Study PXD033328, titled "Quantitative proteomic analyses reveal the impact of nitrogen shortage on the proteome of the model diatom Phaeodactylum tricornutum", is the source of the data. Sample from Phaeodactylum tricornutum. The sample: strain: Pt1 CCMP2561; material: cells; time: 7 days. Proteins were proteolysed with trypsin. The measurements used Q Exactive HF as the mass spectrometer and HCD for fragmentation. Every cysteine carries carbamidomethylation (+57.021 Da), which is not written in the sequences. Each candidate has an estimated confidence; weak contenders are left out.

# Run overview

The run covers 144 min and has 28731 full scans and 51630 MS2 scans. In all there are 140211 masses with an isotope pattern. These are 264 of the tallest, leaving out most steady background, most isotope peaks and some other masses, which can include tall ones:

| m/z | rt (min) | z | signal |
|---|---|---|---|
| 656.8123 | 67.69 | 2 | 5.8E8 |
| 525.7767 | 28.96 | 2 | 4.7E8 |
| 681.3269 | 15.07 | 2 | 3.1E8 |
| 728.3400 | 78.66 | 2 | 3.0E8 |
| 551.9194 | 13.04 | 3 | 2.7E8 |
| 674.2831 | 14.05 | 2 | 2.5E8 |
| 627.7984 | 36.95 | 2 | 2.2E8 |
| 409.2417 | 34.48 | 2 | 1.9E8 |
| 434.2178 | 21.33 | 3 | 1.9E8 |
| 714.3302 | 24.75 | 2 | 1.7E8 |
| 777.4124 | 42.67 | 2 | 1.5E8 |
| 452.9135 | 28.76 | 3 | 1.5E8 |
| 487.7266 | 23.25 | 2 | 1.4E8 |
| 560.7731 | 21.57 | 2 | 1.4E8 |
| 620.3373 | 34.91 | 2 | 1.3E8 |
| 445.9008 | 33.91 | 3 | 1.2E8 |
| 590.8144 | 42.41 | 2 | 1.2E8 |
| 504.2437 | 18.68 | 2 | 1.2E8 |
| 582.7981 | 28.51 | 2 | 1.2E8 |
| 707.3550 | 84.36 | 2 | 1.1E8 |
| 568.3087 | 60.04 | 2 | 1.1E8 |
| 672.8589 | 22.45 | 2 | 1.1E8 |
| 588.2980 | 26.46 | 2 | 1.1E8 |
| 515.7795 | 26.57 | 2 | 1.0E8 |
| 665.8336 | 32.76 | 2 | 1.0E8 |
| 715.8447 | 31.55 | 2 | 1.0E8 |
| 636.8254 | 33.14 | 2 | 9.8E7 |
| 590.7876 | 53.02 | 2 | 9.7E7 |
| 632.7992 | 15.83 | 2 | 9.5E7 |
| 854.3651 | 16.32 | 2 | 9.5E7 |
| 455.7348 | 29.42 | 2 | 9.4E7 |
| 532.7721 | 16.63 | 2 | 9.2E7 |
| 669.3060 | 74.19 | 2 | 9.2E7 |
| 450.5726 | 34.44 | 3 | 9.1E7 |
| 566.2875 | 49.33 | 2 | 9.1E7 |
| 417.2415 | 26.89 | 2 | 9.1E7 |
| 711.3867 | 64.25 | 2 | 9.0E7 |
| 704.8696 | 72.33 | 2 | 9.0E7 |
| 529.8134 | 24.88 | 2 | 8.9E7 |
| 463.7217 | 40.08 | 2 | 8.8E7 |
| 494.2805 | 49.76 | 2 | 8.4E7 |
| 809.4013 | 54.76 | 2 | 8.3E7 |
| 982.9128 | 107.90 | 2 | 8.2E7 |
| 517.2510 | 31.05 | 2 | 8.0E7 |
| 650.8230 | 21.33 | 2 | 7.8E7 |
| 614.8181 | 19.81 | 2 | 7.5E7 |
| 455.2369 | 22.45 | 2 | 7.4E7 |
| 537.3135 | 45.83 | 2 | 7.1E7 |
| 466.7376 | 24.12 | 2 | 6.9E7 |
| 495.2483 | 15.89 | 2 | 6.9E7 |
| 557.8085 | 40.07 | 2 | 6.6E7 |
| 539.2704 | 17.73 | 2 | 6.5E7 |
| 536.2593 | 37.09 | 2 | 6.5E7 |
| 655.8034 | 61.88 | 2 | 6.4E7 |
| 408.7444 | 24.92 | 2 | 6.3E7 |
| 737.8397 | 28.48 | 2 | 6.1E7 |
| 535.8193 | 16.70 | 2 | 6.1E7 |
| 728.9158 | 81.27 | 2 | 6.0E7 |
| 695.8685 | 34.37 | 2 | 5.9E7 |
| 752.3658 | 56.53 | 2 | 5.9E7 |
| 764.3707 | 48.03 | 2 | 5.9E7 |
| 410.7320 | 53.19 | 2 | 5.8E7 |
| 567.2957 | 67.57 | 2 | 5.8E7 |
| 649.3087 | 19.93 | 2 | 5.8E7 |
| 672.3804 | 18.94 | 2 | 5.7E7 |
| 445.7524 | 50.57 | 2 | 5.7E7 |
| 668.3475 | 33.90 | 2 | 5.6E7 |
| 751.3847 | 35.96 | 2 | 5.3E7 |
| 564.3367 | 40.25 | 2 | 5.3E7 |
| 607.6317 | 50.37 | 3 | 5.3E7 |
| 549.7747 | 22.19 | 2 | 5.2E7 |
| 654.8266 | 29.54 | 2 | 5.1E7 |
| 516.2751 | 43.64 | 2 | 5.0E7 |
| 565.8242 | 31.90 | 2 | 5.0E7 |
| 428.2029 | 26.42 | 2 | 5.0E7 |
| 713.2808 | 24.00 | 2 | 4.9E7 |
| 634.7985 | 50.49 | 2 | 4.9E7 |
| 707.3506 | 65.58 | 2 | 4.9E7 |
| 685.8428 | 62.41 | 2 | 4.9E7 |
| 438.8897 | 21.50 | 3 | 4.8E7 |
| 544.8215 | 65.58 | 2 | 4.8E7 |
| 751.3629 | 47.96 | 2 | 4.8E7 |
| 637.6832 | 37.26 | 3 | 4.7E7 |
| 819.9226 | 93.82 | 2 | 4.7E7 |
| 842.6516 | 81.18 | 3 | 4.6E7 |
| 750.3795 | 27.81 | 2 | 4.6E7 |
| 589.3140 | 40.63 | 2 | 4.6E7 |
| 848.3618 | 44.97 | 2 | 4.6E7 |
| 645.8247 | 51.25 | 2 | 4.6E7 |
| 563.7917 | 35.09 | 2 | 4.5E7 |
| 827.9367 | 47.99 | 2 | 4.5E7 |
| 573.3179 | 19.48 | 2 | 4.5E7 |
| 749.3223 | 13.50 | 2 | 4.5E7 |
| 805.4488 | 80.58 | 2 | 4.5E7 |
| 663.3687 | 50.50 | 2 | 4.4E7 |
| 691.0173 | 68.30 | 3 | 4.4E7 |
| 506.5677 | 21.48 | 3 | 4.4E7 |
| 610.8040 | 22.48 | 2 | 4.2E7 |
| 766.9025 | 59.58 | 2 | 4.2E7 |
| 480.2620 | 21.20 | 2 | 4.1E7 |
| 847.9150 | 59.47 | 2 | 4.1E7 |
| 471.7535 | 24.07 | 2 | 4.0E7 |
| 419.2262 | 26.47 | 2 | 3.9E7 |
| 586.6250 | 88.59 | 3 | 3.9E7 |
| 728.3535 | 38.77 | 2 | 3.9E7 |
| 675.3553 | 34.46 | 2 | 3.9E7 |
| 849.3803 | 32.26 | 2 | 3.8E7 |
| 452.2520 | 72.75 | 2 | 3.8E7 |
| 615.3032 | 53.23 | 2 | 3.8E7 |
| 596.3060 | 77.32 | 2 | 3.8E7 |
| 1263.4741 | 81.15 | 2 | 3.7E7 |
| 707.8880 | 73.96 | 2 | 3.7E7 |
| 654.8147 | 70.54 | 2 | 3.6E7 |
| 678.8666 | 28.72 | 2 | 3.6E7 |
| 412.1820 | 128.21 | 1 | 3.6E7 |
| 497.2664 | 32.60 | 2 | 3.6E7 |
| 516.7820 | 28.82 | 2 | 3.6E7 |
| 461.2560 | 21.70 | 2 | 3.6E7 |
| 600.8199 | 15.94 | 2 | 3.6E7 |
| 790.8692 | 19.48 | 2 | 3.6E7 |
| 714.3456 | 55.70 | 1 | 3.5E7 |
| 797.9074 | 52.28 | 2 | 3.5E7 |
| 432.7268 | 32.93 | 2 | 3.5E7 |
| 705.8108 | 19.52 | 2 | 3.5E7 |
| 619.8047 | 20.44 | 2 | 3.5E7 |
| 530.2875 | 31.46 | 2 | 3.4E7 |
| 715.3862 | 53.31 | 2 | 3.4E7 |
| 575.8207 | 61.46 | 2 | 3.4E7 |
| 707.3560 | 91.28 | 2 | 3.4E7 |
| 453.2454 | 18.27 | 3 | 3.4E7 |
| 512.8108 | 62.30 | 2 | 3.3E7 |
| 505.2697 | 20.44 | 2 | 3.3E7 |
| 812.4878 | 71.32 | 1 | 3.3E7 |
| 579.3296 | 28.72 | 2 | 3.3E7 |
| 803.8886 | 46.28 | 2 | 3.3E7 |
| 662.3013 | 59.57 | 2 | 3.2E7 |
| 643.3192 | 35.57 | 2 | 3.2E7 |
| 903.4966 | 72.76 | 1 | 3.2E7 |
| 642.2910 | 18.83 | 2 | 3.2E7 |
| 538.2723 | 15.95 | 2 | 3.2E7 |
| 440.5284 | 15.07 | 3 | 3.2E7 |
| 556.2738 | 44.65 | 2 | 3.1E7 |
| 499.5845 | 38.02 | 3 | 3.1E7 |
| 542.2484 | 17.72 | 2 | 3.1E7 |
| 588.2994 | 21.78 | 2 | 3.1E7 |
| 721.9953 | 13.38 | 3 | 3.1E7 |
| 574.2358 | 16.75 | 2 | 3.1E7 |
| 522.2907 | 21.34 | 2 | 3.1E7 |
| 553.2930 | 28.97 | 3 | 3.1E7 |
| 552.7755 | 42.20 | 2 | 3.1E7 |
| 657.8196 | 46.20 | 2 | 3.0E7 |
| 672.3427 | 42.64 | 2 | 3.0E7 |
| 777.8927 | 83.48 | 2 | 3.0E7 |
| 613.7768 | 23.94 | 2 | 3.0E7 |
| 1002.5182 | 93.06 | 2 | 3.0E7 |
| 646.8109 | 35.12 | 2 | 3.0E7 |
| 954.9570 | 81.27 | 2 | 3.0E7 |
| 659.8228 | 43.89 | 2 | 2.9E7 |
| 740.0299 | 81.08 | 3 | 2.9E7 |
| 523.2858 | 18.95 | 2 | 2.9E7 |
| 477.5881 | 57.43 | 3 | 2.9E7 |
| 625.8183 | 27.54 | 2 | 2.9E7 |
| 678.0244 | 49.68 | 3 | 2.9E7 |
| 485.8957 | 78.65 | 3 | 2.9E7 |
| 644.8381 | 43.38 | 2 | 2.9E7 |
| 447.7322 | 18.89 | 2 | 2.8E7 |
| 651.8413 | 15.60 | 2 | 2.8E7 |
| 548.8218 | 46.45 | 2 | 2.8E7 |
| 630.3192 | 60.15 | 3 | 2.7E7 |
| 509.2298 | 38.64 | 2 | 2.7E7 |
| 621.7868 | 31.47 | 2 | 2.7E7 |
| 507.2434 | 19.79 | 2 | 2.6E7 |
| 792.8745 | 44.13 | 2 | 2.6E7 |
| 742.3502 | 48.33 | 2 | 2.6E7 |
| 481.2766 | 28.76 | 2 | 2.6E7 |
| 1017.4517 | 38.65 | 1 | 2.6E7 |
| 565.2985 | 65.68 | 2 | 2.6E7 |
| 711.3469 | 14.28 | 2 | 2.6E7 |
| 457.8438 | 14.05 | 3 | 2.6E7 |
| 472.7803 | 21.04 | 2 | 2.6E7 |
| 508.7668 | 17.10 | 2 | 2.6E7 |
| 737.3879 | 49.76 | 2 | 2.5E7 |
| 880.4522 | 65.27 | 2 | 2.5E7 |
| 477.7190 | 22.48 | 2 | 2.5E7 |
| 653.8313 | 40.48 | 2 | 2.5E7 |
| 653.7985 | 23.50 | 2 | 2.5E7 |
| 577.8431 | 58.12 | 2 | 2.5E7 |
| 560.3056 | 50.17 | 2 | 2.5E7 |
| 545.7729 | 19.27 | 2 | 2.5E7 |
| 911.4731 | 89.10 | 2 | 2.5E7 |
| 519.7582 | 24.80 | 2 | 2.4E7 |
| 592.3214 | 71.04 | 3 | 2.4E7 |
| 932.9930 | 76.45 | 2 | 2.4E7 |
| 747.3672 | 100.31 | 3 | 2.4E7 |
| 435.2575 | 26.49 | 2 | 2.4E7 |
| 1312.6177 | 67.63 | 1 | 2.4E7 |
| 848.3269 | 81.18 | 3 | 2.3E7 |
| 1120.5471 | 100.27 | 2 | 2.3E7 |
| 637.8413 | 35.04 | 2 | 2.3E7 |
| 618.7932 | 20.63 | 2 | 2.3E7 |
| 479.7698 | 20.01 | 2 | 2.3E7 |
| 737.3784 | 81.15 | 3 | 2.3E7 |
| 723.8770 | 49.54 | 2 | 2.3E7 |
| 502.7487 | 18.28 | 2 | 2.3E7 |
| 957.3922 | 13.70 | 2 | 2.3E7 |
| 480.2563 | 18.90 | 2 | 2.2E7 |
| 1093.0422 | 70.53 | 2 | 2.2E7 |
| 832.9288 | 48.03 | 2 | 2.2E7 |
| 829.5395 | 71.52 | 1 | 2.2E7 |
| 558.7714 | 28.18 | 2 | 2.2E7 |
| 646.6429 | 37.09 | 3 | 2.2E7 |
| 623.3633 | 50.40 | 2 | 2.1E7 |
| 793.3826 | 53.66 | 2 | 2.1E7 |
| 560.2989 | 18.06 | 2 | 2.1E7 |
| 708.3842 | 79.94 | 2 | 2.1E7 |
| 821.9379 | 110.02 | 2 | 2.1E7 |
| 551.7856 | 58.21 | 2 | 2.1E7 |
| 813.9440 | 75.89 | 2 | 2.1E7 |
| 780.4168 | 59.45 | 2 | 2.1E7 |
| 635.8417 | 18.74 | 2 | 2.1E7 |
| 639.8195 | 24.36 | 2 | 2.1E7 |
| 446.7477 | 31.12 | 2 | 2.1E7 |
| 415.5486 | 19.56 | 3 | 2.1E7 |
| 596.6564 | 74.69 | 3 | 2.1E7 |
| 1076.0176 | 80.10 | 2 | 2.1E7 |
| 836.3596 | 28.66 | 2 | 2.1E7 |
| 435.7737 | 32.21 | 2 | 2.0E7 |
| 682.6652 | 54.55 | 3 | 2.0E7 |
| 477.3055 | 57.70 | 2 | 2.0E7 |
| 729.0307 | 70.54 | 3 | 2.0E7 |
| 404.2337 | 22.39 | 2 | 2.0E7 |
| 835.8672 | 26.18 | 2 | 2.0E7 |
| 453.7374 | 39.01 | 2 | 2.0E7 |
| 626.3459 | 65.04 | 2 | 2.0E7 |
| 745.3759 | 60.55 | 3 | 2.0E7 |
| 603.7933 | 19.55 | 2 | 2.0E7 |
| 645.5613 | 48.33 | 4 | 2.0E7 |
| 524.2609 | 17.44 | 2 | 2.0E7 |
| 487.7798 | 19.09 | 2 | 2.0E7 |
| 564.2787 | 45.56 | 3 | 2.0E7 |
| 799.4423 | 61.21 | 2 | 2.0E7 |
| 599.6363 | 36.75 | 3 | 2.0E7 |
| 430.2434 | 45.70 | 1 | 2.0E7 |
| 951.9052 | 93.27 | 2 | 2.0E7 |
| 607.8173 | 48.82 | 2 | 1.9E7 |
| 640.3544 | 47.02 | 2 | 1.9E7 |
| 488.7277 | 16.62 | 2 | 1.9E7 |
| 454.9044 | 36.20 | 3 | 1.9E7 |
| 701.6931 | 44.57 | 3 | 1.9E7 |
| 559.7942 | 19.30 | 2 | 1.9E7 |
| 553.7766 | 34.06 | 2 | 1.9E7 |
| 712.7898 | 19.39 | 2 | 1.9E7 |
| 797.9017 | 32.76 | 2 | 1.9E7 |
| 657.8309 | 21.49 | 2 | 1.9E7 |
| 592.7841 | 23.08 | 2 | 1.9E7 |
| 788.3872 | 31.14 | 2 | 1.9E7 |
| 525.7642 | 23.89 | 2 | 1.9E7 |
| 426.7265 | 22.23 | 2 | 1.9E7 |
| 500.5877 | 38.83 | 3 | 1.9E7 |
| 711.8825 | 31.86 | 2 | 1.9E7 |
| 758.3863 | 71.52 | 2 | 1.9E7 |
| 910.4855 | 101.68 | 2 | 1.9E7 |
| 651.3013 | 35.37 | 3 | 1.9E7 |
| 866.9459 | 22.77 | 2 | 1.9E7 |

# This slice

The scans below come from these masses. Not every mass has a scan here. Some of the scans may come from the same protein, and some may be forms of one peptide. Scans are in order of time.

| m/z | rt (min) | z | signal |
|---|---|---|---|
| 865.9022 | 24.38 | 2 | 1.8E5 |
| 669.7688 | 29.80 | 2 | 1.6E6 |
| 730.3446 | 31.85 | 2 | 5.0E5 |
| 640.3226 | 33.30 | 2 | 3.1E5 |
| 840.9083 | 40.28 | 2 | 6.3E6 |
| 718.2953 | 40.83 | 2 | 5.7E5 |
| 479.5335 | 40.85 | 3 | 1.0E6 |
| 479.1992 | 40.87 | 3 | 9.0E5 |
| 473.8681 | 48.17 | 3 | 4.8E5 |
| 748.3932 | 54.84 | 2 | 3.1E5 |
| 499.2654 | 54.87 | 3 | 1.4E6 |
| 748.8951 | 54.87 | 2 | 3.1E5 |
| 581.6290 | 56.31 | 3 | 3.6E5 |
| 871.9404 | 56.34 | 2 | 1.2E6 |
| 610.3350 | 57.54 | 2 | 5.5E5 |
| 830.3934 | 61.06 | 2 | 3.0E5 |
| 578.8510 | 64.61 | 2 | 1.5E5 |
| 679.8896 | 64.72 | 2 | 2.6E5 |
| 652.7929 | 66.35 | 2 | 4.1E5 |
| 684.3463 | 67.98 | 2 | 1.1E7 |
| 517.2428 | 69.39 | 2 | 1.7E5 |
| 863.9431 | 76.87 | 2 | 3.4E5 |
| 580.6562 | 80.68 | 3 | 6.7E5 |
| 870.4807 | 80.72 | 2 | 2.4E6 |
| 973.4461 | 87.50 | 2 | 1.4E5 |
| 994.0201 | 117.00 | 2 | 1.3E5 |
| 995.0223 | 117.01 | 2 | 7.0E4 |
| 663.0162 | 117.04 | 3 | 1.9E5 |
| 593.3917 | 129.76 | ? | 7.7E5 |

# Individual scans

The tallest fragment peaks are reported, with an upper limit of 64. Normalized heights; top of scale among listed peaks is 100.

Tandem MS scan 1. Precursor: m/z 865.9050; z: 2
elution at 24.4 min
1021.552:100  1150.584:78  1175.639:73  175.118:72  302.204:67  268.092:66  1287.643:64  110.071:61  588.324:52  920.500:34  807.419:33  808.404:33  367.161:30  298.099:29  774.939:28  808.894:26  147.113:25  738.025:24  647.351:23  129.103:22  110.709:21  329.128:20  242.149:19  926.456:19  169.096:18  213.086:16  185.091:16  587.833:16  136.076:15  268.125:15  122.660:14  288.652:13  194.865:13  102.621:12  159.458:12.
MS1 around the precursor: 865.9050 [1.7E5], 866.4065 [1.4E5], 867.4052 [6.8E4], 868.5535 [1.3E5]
Sequences that fit:
#1 DPACHETLSTTETLR, confident, 99%
Source protein: MPN domain-containing protein (PTTT1_LOCUS44252, A0A8J9TKL9)
Annotation: Imm-H at 110.071; PA internal at 169.096; y1 at 175.118; a2 at 185.091; b2 at 213.086; PAC internal at 329.128; y7 at 807.419; y8 at 920.500; y9 at 1021.552; y10 at 1150.584; y11 at 1287.643

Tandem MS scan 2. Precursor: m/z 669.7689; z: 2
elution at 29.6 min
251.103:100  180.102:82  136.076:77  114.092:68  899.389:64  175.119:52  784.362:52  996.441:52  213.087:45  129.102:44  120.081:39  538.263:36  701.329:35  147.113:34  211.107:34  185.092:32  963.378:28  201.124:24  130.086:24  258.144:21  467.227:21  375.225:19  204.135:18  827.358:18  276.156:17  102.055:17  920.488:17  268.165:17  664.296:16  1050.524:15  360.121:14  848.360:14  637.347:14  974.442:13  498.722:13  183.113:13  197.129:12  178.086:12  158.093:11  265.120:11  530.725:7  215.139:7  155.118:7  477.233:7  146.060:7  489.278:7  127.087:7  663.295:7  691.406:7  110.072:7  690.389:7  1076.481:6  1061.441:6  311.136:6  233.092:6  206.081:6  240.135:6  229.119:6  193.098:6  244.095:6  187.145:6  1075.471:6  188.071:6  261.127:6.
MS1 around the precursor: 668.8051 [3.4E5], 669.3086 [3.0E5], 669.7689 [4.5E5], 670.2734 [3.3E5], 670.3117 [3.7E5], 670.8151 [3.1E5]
Sequences that fit:
#1 DYPDM[Oxidation]YAYER, confident, 99%
Source protein: FMN hydroxy acid dehydrogenase domain-containing protein (PTTT1_LOCUS47036, A0A8J9SF58)
Annotation: Imm-E at 102.055; Imm-Y at 136.076; y1-17 at 158.093; y1 at 175.119; a2 at 251.103; PDM[Oxidation] internal at 360.121; y3 at 467.227; y8-64(2+) at 498.722; y8(2+) at 530.725; y4 at 538.263; y5 at 701.329; y6-64 at 784.362; y6 at 848.360; y7-64 at 899.389; y7 at 963.378; y8-64 at 996.441

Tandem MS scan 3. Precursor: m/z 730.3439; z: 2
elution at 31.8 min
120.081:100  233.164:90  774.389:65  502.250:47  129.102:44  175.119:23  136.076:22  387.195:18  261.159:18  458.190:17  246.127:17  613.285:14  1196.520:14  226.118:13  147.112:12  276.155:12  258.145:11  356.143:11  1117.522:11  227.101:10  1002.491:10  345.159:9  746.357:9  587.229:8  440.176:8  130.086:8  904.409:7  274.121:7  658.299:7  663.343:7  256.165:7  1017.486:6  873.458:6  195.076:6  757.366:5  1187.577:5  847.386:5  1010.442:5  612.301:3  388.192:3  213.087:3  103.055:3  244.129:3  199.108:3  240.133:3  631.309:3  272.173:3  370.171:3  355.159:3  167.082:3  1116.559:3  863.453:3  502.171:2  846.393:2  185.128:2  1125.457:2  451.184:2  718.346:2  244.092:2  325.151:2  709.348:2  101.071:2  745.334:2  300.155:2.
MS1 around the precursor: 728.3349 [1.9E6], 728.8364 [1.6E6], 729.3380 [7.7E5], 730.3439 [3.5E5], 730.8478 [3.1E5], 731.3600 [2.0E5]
Sequences that fit:
#1 [Acetyl]-GDKDEVPAGTSWR, probable, 90%
Source protein: NECAP PHear domain-containing protein (PHATRDRAFT_44521, B7FUE2)
Annotation: y1 at 175.119; PAG internal at 226.118; b3-18 at 325.151; b4-18 at 440.176; b4 at 458.190; b5 at 587.229; y7-17 at 757.366; y7 at 774.389; y8 at 873.458; y9 at 1002.491; y10 at 1117.522
Probably mixed in: CIAVIADEQTQGR, 2+, precursor 730.86. Ions: b2 at 274.121; b3 at 345.159; y6 at 718.346; y8 at 904.409; y10 at 1116.559

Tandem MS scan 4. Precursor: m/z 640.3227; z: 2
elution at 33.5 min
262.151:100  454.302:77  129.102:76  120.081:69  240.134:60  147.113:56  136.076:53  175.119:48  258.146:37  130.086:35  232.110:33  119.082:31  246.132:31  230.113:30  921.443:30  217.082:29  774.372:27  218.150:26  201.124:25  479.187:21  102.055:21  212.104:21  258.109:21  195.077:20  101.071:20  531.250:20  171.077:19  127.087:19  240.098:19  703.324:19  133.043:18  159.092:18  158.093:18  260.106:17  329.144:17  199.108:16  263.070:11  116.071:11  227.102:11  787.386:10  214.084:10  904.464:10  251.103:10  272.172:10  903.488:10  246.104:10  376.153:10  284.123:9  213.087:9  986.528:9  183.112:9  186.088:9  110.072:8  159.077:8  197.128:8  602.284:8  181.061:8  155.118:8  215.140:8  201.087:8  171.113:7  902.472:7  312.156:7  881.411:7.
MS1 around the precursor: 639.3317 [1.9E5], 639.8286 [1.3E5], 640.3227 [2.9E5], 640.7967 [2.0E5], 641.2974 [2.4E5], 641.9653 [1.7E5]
Sequences that fit:
#1 TQM[Oxidation]TSNFPPIK, likely, 65%
Source protein: Uncharacterized protein (PHATRDRAFT_43123, B7FQQ2), if the peptide is right
Annotation: Imm-Q at 101.071; Imm-F at 120.081; y1-18 at 129.102; y1-17 at 130.086; y1 at 147.113; b2-18 at 212.104; b2-17 at 213.087; b2 at 230.113; y4 at 454.302; y8 at 903.488; y9-64 at 986.528

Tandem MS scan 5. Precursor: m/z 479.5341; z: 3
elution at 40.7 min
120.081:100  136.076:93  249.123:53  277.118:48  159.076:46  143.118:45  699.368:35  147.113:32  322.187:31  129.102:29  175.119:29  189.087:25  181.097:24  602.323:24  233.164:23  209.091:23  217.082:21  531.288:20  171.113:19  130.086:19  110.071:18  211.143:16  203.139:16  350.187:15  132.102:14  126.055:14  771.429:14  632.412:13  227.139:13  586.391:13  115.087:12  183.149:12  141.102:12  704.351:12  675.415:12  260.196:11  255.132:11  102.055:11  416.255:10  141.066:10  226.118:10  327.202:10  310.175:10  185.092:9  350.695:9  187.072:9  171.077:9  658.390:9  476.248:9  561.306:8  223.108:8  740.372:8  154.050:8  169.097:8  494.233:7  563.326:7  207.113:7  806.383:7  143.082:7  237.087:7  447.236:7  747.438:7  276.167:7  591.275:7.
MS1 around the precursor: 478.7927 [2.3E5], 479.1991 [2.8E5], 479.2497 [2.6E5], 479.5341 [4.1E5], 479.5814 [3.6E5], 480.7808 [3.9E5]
Sequences that fit:
#1 DAYSEFEM[Oxidation]HYK as its M+1 isotope, unlikely, 35%
Source protein: FMN hydroxy acid dehydrogenase domain-containing protein (PTTT1_LOCUS47036, A0A8J9SF58), if the peptide is right
Annotation: Imm-E at 102.055; Imm-H at 110.071; Imm-F at 120.081; y1-18 at 129.102; y1-17 at 130.086; Imm-Y at 136.076; y1 at 147.113; a2 at 159.076; b2 at 187.072; y2 at 310.175; y3 at 447.236; y6-64 at 806.383

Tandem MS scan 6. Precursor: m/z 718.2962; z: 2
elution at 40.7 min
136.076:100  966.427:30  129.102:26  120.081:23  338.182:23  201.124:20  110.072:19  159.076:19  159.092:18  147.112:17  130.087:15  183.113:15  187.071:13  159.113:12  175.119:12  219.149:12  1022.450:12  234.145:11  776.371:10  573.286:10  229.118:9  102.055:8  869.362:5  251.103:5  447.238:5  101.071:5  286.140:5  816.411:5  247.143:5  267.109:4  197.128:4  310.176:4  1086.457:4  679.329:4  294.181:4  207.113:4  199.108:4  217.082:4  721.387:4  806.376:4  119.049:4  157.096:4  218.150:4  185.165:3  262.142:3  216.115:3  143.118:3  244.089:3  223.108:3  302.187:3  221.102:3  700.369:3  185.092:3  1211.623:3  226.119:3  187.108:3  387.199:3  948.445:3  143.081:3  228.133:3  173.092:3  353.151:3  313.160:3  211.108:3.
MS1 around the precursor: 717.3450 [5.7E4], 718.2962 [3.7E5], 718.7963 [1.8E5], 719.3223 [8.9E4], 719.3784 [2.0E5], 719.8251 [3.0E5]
Sequences that fit:
#1 DAYSEFEM[Oxidation]HYK, confident, 99%
Source protein: FMN hydroxy acid dehydrogenase domain-containing protein (PTTT1_LOCUS47036, A0A8J9SF58)
Annotation: Imm-E at 102.055; Imm-H at 110.072; Imm-F at 120.081; y1-18 at 129.102; y1-17 at 130.087; Imm-Y at 136.076; y1 at 147.112; a2 at 159.076; b2 at 187.071; y2 at 310.176; y5-18(2+) at 353.151; y3 at 447.238; y8-64 at 1022.450; y8 at 1086.457

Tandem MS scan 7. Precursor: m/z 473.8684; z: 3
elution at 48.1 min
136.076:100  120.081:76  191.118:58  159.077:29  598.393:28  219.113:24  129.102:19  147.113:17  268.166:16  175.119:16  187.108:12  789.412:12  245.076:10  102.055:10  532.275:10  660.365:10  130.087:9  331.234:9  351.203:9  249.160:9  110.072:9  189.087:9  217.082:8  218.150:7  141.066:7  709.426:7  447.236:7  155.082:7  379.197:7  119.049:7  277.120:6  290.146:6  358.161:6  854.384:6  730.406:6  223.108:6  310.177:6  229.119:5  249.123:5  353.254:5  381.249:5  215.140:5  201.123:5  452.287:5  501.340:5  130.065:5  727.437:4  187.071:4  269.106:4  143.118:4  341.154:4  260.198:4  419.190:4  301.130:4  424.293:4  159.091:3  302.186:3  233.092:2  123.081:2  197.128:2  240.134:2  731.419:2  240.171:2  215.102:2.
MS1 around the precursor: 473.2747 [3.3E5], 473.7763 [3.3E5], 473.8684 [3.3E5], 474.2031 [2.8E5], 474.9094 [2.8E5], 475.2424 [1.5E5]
Against scan 6, the neutral mass is about 15.99 Da lighter. Recurring here: scan 6's b2, y1, y2 and y3.
Sequences that fit:
#1 DAYSEFEMHYK, confident, 99%
Source protein: FMN hydroxy acid dehydrogenase domain-containing protein (PTTT1_LOCUS47036, A0A8J9SF58)
Annotation: Imm-E at 102.055; Imm-H at 110.072; Imm-F at 120.081; y1-18 at 129.102; y1-17 at 130.087; Imm-Y at 136.076; y1 at 147.113; a2 at 159.077; b2 at 187.071; y2 at 310.177; y3 at 447.236; y6 at 854.384

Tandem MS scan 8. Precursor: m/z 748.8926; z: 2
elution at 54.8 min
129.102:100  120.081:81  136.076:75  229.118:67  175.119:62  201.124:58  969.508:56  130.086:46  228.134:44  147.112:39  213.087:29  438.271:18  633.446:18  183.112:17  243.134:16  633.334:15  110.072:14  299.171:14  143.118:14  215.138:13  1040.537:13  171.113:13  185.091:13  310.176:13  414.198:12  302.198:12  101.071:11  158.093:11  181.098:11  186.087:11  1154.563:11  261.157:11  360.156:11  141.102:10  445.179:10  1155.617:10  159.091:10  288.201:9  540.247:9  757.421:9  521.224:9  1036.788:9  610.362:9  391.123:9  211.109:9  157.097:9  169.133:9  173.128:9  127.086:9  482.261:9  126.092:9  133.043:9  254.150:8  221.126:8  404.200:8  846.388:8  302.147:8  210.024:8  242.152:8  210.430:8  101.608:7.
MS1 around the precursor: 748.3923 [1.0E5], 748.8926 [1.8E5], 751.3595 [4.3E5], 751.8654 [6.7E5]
Sequences that fit:
#1 LDINAPDFTAYKK as its M+1 isotope, confident, 98%
Source protein: Uncharacterized protein (PHATRDRAFT_43123, B7FQQ2)
Annotation: Imm-F at 120.081; y1-18 at 129.102; y1-17 at 130.086; Imm-Y at 136.076; y1 at 147.112; NA-28 internal at 158.093; PD-28 internal at 185.091; NA internal at 186.087; a2 at 201.124; b2-18 at 211.109; PD internal at 213.087; IN internal at 228.134; b2 at 229.118; INA internal at 299.171; PDF internal at 360.156; DINA internal at 414.198; y3 at 438.271; y5 at 610.362; y6 at 757.421; y8 at 969.508; y9 at 1040.537

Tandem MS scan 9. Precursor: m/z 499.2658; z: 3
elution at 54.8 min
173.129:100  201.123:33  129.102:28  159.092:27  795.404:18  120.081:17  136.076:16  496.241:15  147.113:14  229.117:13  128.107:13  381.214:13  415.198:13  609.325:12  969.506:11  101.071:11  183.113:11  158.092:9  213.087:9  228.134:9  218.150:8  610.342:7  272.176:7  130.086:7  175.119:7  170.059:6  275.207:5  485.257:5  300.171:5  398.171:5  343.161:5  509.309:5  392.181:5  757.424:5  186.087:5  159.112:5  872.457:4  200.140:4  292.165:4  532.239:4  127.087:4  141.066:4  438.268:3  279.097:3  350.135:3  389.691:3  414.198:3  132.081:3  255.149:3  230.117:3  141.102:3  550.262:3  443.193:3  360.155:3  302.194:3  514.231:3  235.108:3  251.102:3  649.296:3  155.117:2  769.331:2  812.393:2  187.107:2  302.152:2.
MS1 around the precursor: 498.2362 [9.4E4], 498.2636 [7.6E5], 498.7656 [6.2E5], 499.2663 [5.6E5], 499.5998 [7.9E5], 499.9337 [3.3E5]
Sequences that fit:
#1 LDINAPDFTAYKK, confident, 99%
Source protein: Uncharacterized protein (PHATRDRAFT_43123, B7FQQ2)
Annotation: Imm-F at 120.081; y1-18 at 129.102; y1-17 at 130.086; Imm-Y at 136.076; y1 at 147.113; a2 at 201.123; b2 at 229.117; y2 at 275.207; DIN internal at 343.161; PDF internal at 360.155; DINA internal at 414.198; y3 at 438.268; y8(2+) at 485.257; y4 at 509.309; PDFTA internal at 532.239; y6 at 757.424; y7 at 872.457; y8 at 969.506

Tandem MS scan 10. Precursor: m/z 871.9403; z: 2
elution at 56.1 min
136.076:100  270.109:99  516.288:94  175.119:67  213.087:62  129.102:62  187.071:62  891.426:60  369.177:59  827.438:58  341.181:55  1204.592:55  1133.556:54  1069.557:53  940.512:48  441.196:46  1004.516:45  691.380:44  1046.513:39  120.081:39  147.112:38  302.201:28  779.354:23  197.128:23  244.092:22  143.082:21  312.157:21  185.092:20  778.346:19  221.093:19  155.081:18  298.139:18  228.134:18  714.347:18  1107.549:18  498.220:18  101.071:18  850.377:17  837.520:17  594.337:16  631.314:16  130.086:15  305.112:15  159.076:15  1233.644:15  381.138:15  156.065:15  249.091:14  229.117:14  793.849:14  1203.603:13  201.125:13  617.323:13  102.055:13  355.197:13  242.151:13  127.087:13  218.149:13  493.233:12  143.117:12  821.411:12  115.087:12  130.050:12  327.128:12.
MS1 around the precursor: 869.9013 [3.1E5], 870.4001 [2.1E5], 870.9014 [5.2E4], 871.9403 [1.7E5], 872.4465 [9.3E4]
Sequences that fit:
#1 AAVGPDVEIIM[Oxidation]DGGVQR, confident, 99%
Source protein: FMN hydroxy acid dehydrogenase domain-containing protein (PTTT1_LOCUS47036, A0A8J9SF58)
Annotation: Imm-Q at 101.071; Imm-E at 102.055; a2 at 115.087; b2 at 143.082; y1 at 175.119; AVG internal at 228.134; b3 at 242.151; GPD internal at 270.109; PDV internal at 312.157; VGPD internal at 369.177; PDVE internal at 441.196; b6-18 at 493.233; y5 at 516.288; y6 at 631.314; y13-17(2+) at 714.347; y7 at 778.346; y8-64 at 827.438; y8 at 891.426; y9-64 at 940.512; y9 at 1004.516; y10-64 at 1069.557; y10 at 1133.556

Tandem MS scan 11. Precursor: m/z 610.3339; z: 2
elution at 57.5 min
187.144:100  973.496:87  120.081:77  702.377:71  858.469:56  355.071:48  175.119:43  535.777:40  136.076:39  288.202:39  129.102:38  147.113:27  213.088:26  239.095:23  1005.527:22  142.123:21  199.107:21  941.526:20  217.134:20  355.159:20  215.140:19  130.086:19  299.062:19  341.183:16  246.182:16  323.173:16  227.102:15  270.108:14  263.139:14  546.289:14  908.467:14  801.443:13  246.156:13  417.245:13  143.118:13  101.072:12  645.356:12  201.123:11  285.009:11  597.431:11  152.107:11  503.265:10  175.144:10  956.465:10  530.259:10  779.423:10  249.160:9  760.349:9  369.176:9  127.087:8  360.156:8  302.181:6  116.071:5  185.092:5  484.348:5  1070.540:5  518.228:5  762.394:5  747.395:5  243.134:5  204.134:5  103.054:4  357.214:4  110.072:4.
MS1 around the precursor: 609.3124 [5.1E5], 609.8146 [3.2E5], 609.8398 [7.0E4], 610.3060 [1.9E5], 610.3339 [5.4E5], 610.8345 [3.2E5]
Sequences that fit:
#1 LTPEQYLEVK, confident, 99%
Source protein: Transcriptional adapter (PHATRDRAFT_1785, B7FQS3)
Annotation: Imm-Q at 101.072; y1-18 at 129.102; y1-17 at 130.086; Imm-Y at 136.076; y1 at 147.113; a2 at 187.144; b2 at 215.140; y2 at 246.182; PEQ internal at 355.159; y3-18 at 357.214; y8(2+) at 503.265; PEQY internal at 518.228; PEQYLE internal at 760.349; y6-17 at 762.394; y6 at 779.423; y7 at 908.467; b8-18 at 956.465; y8 at 1005.527

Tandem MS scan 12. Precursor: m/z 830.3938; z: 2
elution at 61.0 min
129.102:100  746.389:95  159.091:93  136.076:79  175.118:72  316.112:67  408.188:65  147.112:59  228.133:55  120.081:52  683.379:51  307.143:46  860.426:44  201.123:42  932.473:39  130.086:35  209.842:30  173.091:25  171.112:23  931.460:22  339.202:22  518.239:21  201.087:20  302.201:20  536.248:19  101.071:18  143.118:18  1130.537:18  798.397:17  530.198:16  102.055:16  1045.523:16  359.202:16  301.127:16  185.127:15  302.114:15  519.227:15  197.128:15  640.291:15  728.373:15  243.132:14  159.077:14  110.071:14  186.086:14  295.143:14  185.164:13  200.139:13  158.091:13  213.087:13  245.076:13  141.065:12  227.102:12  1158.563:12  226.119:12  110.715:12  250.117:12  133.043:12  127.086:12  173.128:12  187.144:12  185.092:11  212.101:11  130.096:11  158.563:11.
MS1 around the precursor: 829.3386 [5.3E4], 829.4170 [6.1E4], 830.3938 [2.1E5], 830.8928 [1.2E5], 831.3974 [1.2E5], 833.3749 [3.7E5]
Sequences that fit:
#1 AEDWNLANPIQTCK, confident, 99%
Source protein: NECAP PHear domain-containing protein (PHATRDRAFT_44521, B7FUE2)
Annotation: Imm-Q at 101.071; Imm-E at 102.055; y1-18 at 129.102; y1-17 at 130.086; Imm-C(cam) at 133.043; y1 at 147.112; Imm-W at 159.091; a2 at 173.091; b2 at 201.087; y2 at 307.143; b3 at 316.112; PIQ internal at 339.202; y3 at 408.188; y4-18 at 518.239; y4-17 at 519.227; y4 at 536.248; y6-18 at 728.373; y6 at 746.389; y7 at 860.426; y8 at 931.460

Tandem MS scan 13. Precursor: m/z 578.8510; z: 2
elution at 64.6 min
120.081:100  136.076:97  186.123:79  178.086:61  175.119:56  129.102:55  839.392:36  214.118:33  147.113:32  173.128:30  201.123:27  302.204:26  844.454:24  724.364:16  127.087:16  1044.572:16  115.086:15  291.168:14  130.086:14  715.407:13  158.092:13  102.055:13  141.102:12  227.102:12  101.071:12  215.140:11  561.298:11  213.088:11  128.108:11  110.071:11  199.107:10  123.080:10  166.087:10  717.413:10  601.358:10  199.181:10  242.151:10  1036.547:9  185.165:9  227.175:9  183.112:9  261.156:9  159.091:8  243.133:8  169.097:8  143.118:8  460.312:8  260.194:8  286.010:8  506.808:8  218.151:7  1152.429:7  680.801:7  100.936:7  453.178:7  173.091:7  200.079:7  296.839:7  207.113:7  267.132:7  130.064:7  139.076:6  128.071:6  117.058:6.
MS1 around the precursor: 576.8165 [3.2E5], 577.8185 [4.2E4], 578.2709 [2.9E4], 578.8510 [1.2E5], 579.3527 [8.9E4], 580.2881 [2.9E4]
Sequences that fit:
#1 NVLIQESLLK, likely, 75%
Source protein: Transcriptional adapter (PHATRDRAFT_1785, B7FQS3), if the peptide is right
Annotation: Imm-Q at 101.071; Imm-E at 102.055; y1-18 at 129.102; y1-17 at 130.086; y1 at 147.113; a2 at 186.123; b2 at 214.118; y2 at 260.194; y4 at 460.312; y6 at 717.413

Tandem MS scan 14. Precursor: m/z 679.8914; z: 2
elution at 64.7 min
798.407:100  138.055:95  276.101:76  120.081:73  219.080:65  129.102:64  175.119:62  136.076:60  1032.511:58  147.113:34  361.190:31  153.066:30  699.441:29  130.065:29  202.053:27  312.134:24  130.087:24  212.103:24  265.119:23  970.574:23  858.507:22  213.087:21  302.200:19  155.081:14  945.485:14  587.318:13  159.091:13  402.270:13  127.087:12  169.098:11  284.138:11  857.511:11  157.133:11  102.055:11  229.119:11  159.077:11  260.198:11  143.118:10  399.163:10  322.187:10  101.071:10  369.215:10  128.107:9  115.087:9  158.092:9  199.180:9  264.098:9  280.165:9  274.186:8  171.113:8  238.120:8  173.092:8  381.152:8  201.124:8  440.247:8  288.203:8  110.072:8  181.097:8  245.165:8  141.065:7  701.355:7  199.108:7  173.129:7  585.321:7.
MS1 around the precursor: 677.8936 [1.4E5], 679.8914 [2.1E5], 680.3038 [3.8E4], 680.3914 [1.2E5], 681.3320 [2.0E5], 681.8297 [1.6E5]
Sequences that fit:
#1 AM[Oxidation]GLLGTPTVAALK, confident, 99%
Source protein: FMN hydroxy acid dehydrogenase domain-containing protein (PTTT1_LOCUS47036, A0A8J9SF58)
Annotation: y1-18 at 129.102; y1-17 at 130.087; y1 at 147.113; b2-64 at 155.081; b3-64 at 212.103; b2 at 219.080; y2 at 260.198; b3 at 276.101; LGTP internal at 369.215; y4 at 402.270; y7 at 699.441; y9 at 857.511

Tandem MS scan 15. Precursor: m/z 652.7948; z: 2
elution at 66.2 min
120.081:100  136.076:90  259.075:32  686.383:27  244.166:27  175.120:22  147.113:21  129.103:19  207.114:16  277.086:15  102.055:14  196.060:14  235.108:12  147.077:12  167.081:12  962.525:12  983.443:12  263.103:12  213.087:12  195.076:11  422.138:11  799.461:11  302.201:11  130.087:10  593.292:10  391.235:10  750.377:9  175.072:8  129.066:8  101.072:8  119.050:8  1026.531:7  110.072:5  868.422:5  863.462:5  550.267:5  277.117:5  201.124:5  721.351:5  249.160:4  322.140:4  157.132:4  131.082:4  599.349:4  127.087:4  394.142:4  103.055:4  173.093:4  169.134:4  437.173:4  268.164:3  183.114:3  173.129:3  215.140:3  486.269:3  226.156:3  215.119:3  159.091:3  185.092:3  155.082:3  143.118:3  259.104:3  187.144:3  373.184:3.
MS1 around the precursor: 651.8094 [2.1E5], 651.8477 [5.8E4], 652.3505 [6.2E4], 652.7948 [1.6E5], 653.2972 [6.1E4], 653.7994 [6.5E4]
Sequences that fit:
#1 SSFDFQSDFPK, confident, 99%
Source protein: MPN domain-containing protein (PTTT1_LOCUS44252, A0A8J9TKL9)
Annotation: Imm-Q at 101.072; Imm-F at 120.081; y1-18 at 129.103; y1-17 at 130.087; a2 at 147.077; y1 at 147.113; b2 at 175.072; y2-18 at 226.156; y2 at 244.166; b3 at 322.140; y3 at 391.235; y5 at 593.292; y6 at 721.351; y7 at 868.422; y8 at 983.443

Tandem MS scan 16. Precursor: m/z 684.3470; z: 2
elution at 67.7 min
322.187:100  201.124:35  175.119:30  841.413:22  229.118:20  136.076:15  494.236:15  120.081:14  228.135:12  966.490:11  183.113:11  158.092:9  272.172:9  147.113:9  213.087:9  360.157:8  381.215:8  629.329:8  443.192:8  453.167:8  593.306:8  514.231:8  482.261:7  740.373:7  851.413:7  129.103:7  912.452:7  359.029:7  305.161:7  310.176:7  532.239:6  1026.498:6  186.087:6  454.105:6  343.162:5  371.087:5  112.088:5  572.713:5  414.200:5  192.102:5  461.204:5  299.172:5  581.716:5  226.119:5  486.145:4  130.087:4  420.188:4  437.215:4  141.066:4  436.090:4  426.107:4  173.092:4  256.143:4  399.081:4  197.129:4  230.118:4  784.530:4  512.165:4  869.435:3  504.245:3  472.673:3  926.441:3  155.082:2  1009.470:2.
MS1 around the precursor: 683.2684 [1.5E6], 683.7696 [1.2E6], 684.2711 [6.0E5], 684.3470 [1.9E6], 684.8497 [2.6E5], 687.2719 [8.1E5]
Compared with scan 9, the neutral mass is about 128.10 Da lighter. Recurring here: scan 9's b2 and y1. Moved by the same mass: scan 9's y3 to 310.176 (y2 here), y4 to 381.215 (y3 here), y6 to 629.329 (y5 here), y8 to 841.413 (y7 here).
Sequences that fit:
#1 LDINAPDFTAYK, confident, 99%
Source protein: Uncharacterized protein (PHATRDRAFT_43123, B7FQQ2)
Annotation: Imm-F at 120.081; y1-18 at 129.103; y1-17 at 130.087; Imm-Y at 136.076; y1 at 147.113; a2 at 201.124; b2 at 229.118; INA internal at 299.172; y2 at 310.176; DIN internal at 343.162; PDF internal at 360.157; y3 at 381.215; DINA internal at 414.200; PDFT internal at 461.204; y4 at 482.261; PDFTA internal at 532.239; y5 at 629.329; y7 at 841.413; y8 at 912.452; y9-17 at 1009.470; y9 at 1026.498

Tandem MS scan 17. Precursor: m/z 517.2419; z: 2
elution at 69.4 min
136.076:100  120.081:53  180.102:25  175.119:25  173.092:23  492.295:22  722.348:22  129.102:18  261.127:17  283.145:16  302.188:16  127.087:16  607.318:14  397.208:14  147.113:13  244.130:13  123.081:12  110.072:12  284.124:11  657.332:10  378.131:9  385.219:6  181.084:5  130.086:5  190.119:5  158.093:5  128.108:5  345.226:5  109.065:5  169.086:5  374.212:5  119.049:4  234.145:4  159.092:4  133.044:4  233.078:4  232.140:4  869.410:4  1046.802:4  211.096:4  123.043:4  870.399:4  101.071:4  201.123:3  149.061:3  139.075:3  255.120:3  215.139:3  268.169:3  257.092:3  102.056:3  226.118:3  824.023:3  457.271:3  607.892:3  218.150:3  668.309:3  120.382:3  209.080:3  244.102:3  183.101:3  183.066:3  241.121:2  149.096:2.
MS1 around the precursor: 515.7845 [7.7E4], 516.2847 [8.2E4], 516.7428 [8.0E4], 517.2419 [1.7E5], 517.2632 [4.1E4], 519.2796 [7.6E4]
Sequences that fit:
#1 YFDDFLGR as its M+1 isotope, confident, 99%
Source protein: Transcriptional adapter (PHATRDRAFT_1785, B7FQS3)
Annotation: Imm-F at 120.081; Imm-Y at 136.076; y1-17 at 158.093; y1 at 175.119; y2 at 232.140; a2 at 283.145; y3 at 345.226; FDD internal at 378.131; y4 at 492.295; y5 at 607.318; y6 at 722.348; y7 at 869.410

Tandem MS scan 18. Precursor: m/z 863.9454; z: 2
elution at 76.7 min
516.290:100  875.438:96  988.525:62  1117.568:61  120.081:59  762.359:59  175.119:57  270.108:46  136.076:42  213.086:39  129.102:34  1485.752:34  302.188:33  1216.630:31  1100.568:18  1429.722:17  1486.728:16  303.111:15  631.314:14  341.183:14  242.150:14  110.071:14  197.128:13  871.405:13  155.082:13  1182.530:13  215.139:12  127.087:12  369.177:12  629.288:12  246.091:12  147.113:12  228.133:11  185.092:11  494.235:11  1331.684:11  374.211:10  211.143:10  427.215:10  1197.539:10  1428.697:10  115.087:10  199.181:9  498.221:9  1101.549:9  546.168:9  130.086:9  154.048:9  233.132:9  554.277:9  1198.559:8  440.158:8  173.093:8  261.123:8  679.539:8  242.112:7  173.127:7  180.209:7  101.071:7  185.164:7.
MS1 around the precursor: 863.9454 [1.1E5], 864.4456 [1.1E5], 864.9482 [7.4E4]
Compared with scan 10, this peptide measures about 15.99 Da lighter. Shared peaks include that scan's b3, y1, y5 and y6. Moved by the same mass: scan 10's y7 to 762.359, y8 to 875.438, y9 to 988.525, y10 to 1117.568.
Sequences that fit:
#1 AAVGPDVEIIMDGGVQR, confident, 99%
Source protein: FMN hydroxy acid dehydrogenase domain-containing protein (PTTT1_LOCUS47036, A0A8J9SF58)
Annotation: Imm-Q at 101.071; a2 at 115.087; GP-28 internal at 127.087; GP internal at 155.082; y1 at 175.119; PD-28 internal at 185.092; PD internal at 213.086; VQ internal at 228.133; b3 at 242.150; GPD internal at 270.108; VGPD internal at 369.177; y5 at 516.290; y6 at 631.314; y7 at 762.359; y8 at 875.438; y9 at 988.525; y10 at 1117.568; y11 at 1216.630; y12 at 1331.684; y13 at 1428.697; y14 at 1485.752

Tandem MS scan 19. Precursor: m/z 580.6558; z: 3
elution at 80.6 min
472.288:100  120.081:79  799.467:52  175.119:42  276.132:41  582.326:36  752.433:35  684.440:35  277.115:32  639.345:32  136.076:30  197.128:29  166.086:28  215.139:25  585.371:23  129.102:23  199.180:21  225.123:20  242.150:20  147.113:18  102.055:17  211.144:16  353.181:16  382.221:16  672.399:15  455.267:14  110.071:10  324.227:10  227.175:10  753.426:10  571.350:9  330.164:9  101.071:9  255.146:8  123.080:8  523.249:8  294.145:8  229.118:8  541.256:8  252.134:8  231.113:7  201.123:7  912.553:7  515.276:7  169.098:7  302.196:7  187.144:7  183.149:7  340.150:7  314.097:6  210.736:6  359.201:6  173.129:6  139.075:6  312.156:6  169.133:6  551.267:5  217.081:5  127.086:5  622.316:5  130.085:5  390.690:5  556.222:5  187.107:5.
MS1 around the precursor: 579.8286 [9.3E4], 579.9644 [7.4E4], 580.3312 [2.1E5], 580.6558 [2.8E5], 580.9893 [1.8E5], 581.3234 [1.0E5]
Sequences that fit:
#1 QLETSPATIDVLPSIR, probable, 90%
Source protein: FMN hydroxy acid dehydrogenase domain-containing protein (PTTT1_LOCUS47036, A0A8J9SF58)
Annotation: a1 at 101.071; Imm-E at 102.055; y1 at 175.119; b2-17 at 225.123; b2 at 242.150; TID-18 internal at 312.156; TID internal at 330.164; b3-18 at 353.181; y4 at 472.288; b5-18 at 541.256; y5 at 585.371; y6 at 684.440; y7 at 799.467; y8 at 912.553

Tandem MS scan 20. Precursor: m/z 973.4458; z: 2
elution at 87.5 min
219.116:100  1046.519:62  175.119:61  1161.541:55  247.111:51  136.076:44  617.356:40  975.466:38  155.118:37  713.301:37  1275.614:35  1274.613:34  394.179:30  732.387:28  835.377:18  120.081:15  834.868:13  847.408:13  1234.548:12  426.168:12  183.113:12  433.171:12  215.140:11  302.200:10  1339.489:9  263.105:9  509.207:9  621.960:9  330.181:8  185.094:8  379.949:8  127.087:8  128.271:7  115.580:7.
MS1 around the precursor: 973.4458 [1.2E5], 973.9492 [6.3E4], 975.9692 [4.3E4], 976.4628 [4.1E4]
Sequences that fit:
#1 M[Oxidation]VFDYLDAGADDEISLR, confident, 99%
Source protein: FMN hydroxy acid dehydrogenase domain-containing protein (PTTT1_LOCUS47036, A0A8J9SF58)
Annotation: Imm-F at 120.081; Imm-Y at 136.076; y1 at 175.119; b2-64 at 183.113; a2 at 219.116; b2 at 247.111; b3-64 at 330.181; b3 at 394.179; FDY internal at 426.168; b4 at 509.207; y5 at 617.356; y6 at 732.387; y7 at 847.408; y9 at 975.466; y10 at 1046.519; y11 at 1161.541; y12 at 1274.613; y12 13C at 1275.614

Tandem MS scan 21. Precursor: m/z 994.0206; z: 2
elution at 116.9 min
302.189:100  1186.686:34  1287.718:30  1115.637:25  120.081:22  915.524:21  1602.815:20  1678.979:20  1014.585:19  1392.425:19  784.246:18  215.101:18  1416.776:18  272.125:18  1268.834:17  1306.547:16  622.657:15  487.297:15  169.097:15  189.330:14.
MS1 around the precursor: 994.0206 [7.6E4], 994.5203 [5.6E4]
Sequences that fit:
#1 VDGLDAETATVTDVLAGIAR, confident, 99%
Source protein: MPN domain-containing protein (PTTT1_LOCUS44252, A0A8J9TKL9)
Annotation: b2 at 215.101; b3 at 272.125; y5 at 487.297; y9 at 915.524; y10 at 1014.585; y11 at 1115.637; y12 at 1186.686; y13 at 1287.718; y14 at 1416.776; y16 at 1602.815

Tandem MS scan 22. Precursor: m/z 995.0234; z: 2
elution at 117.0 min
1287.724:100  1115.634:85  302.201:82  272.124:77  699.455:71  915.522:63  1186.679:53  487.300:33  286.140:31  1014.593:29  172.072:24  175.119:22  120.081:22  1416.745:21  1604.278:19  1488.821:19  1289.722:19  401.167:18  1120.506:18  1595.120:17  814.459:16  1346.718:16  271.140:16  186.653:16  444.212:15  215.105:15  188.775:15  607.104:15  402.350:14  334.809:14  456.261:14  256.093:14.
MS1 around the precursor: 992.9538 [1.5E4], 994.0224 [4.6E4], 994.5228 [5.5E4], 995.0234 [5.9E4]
Sequences that fit:
#1 VDGLDAETATVTDVLAGIAR as its M+2 isotope, confident, 99%
Source protein: MPN domain-containing protein (PTTT1_LOCUS44252, A0A8J9TKL9)
Annotation: y1 at 175.119; b2 at 215.105; b3 at 272.124; DGL internal at 286.140; DGLD internal at 401.167; y5 at 487.300; y7 at 699.455; y9 at 915.522; y10 at 1014.593; y11 at 1115.634; y12 at 1186.679; y13 at 1287.724; y14 at 1416.745

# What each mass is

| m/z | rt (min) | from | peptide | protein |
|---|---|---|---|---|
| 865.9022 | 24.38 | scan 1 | DPACHETLSTTETLR | MPN domain-containing protein (A0A8J9TKL9) |
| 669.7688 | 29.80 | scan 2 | DYPDM[Oxidation]YAYER | FMN hydroxy acid dehydrogenase domain-containing protein (A0A8J9SF58) |
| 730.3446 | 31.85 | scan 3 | [Acetyl]-GDKDEVPAGTSWR | NECAP PHear domain-containing protein (B7FUE2) |
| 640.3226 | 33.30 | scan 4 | TQM[Oxidation]TSNFPPIK (uncertain) | Uncharacterized protein (B7FQQ2), if the peptide is right |
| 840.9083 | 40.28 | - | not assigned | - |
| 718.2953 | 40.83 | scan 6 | DAYSEFEM[Oxidation]HYK | FMN hydroxy acid dehydrogenase domain-containing protein (A0A8J9SF58) |
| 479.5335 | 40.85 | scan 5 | DAYSEFEM[Oxidation]HYK as its M+1 isotope (only a guess) | FMN hydroxy acid dehydrogenase domain-containing protein (A0A8J9SF58), if the peptide is right |
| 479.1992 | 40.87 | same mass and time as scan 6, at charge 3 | DAYSEFEM[Oxidation]HYK | FMN hydroxy acid dehydrogenase domain-containing protein (A0A8J9SF58) |
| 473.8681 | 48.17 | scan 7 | DAYSEFEMHYK | FMN hydroxy acid dehydrogenase domain-containing protein (A0A8J9SF58) |
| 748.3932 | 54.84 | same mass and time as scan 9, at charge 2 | LDINAPDFTAYKK | Uncharacterized protein (B7FQQ2) |
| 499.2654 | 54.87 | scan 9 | LDINAPDFTAYKK | Uncharacterized protein (B7FQQ2) |
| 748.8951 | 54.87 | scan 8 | LDINAPDFTAYKK as its M+1 isotope | Uncharacterized protein (B7FQQ2) |
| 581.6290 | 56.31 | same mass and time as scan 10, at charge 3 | AAVGPDVEIIM[Oxidation]DGGVQR | FMN hydroxy acid dehydrogenase domain-containing protein (A0A8J9SF58) |
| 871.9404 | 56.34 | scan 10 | AAVGPDVEIIM[Oxidation]DGGVQR | FMN hydroxy acid dehydrogenase domain-containing protein (A0A8J9SF58) |
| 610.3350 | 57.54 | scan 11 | LTPEQYLEVK | Transcriptional adapter (B7FQS3) |
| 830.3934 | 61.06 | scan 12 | AEDWNLANPIQTCK | NECAP PHear domain-containing protein (B7FUE2) |
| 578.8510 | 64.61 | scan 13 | NVLIQESLLK (uncertain) | Transcriptional adapter (B7FQS3), if the peptide is right |
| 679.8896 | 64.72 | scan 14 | AM[Oxidation]GLLGTPTVAALK | FMN hydroxy acid dehydrogenase domain-containing protein (A0A8J9SF58) |
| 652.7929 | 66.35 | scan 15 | SSFDFQSDFPK | MPN domain-containing protein (A0A8J9TKL9) |
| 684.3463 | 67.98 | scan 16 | LDINAPDFTAYK | Uncharacterized protein (B7FQQ2) |
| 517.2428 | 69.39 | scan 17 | YFDDFLGR as its M+1 isotope | Transcriptional adapter (B7FQS3) |
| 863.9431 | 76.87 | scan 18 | AAVGPDVEIIMDGGVQR | FMN hydroxy acid dehydrogenase domain-containing protein (A0A8J9SF58) |
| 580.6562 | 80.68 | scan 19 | QLETSPATIDVLPSIR | FMN hydroxy acid dehydrogenase domain-containing protein (A0A8J9SF58) |
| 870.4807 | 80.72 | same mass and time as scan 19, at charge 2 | QLETSPATIDVLPSIR | FMN hydroxy acid dehydrogenase domain-containing protein (A0A8J9SF58) |
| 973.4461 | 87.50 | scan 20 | M[Oxidation]VFDYLDAGADDEISLR | FMN hydroxy acid dehydrogenase domain-containing protein (A0A8J9SF58) |
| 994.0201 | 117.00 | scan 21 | VDGLDAETATVTDVLAGIAR | MPN domain-containing protein (A0A8J9TKL9) |
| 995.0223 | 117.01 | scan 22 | VDGLDAETATVTDVLAGIAR as its M+2 isotope | MPN domain-containing protein (A0A8J9TKL9) |
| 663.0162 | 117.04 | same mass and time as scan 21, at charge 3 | VDGLDAETATVTDVLAGIAR | MPN domain-containing protein (A0A8J9TKL9) |
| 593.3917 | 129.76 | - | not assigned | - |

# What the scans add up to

- Scans 1, 15, 21 and 22: 3 peptides of MPN domain-containing protein (PTTT1_LOCUS44252, A0A8J9TKL9). These scans cover residues 14-33, 47-61 and 433-443 of its 473 residues.
- Scans 2, 6, 7, 10, 14, 18, 19 and 20: 6 peptides of FMN hydroxy acid dehydrogenase domain-containing protein (PTTT1_LOCUS47036, A0A8J9SF58). These scans cover residues 1-17, 21-31, 257-289, 336-349 and 365-374 of its 381 residues. Scan 5 may belong here too.
- Scans 3 and 12: 2 peptides of NECAP PHear domain-containing protein (PHATRDRAFT_44521, B7FUE2). These scans cover residues 2-14 and 39-52 of its 218 residues.
- Scans 8, 9 and 16: 2 peptides of Uncharacterized protein (PHATRDRAFT_43123, B7FQQ2). These scans cover residues 119-131 of its 139 residues. Scan 4 may belong here too.
- Scans 11 and 17: 2 peptides of Transcriptional adapter (PHATRDRAFT_1785, B7FQS3). These scans cover residues 105-112 and 380-389 of its 433 residues. Scan 13 may belong here too.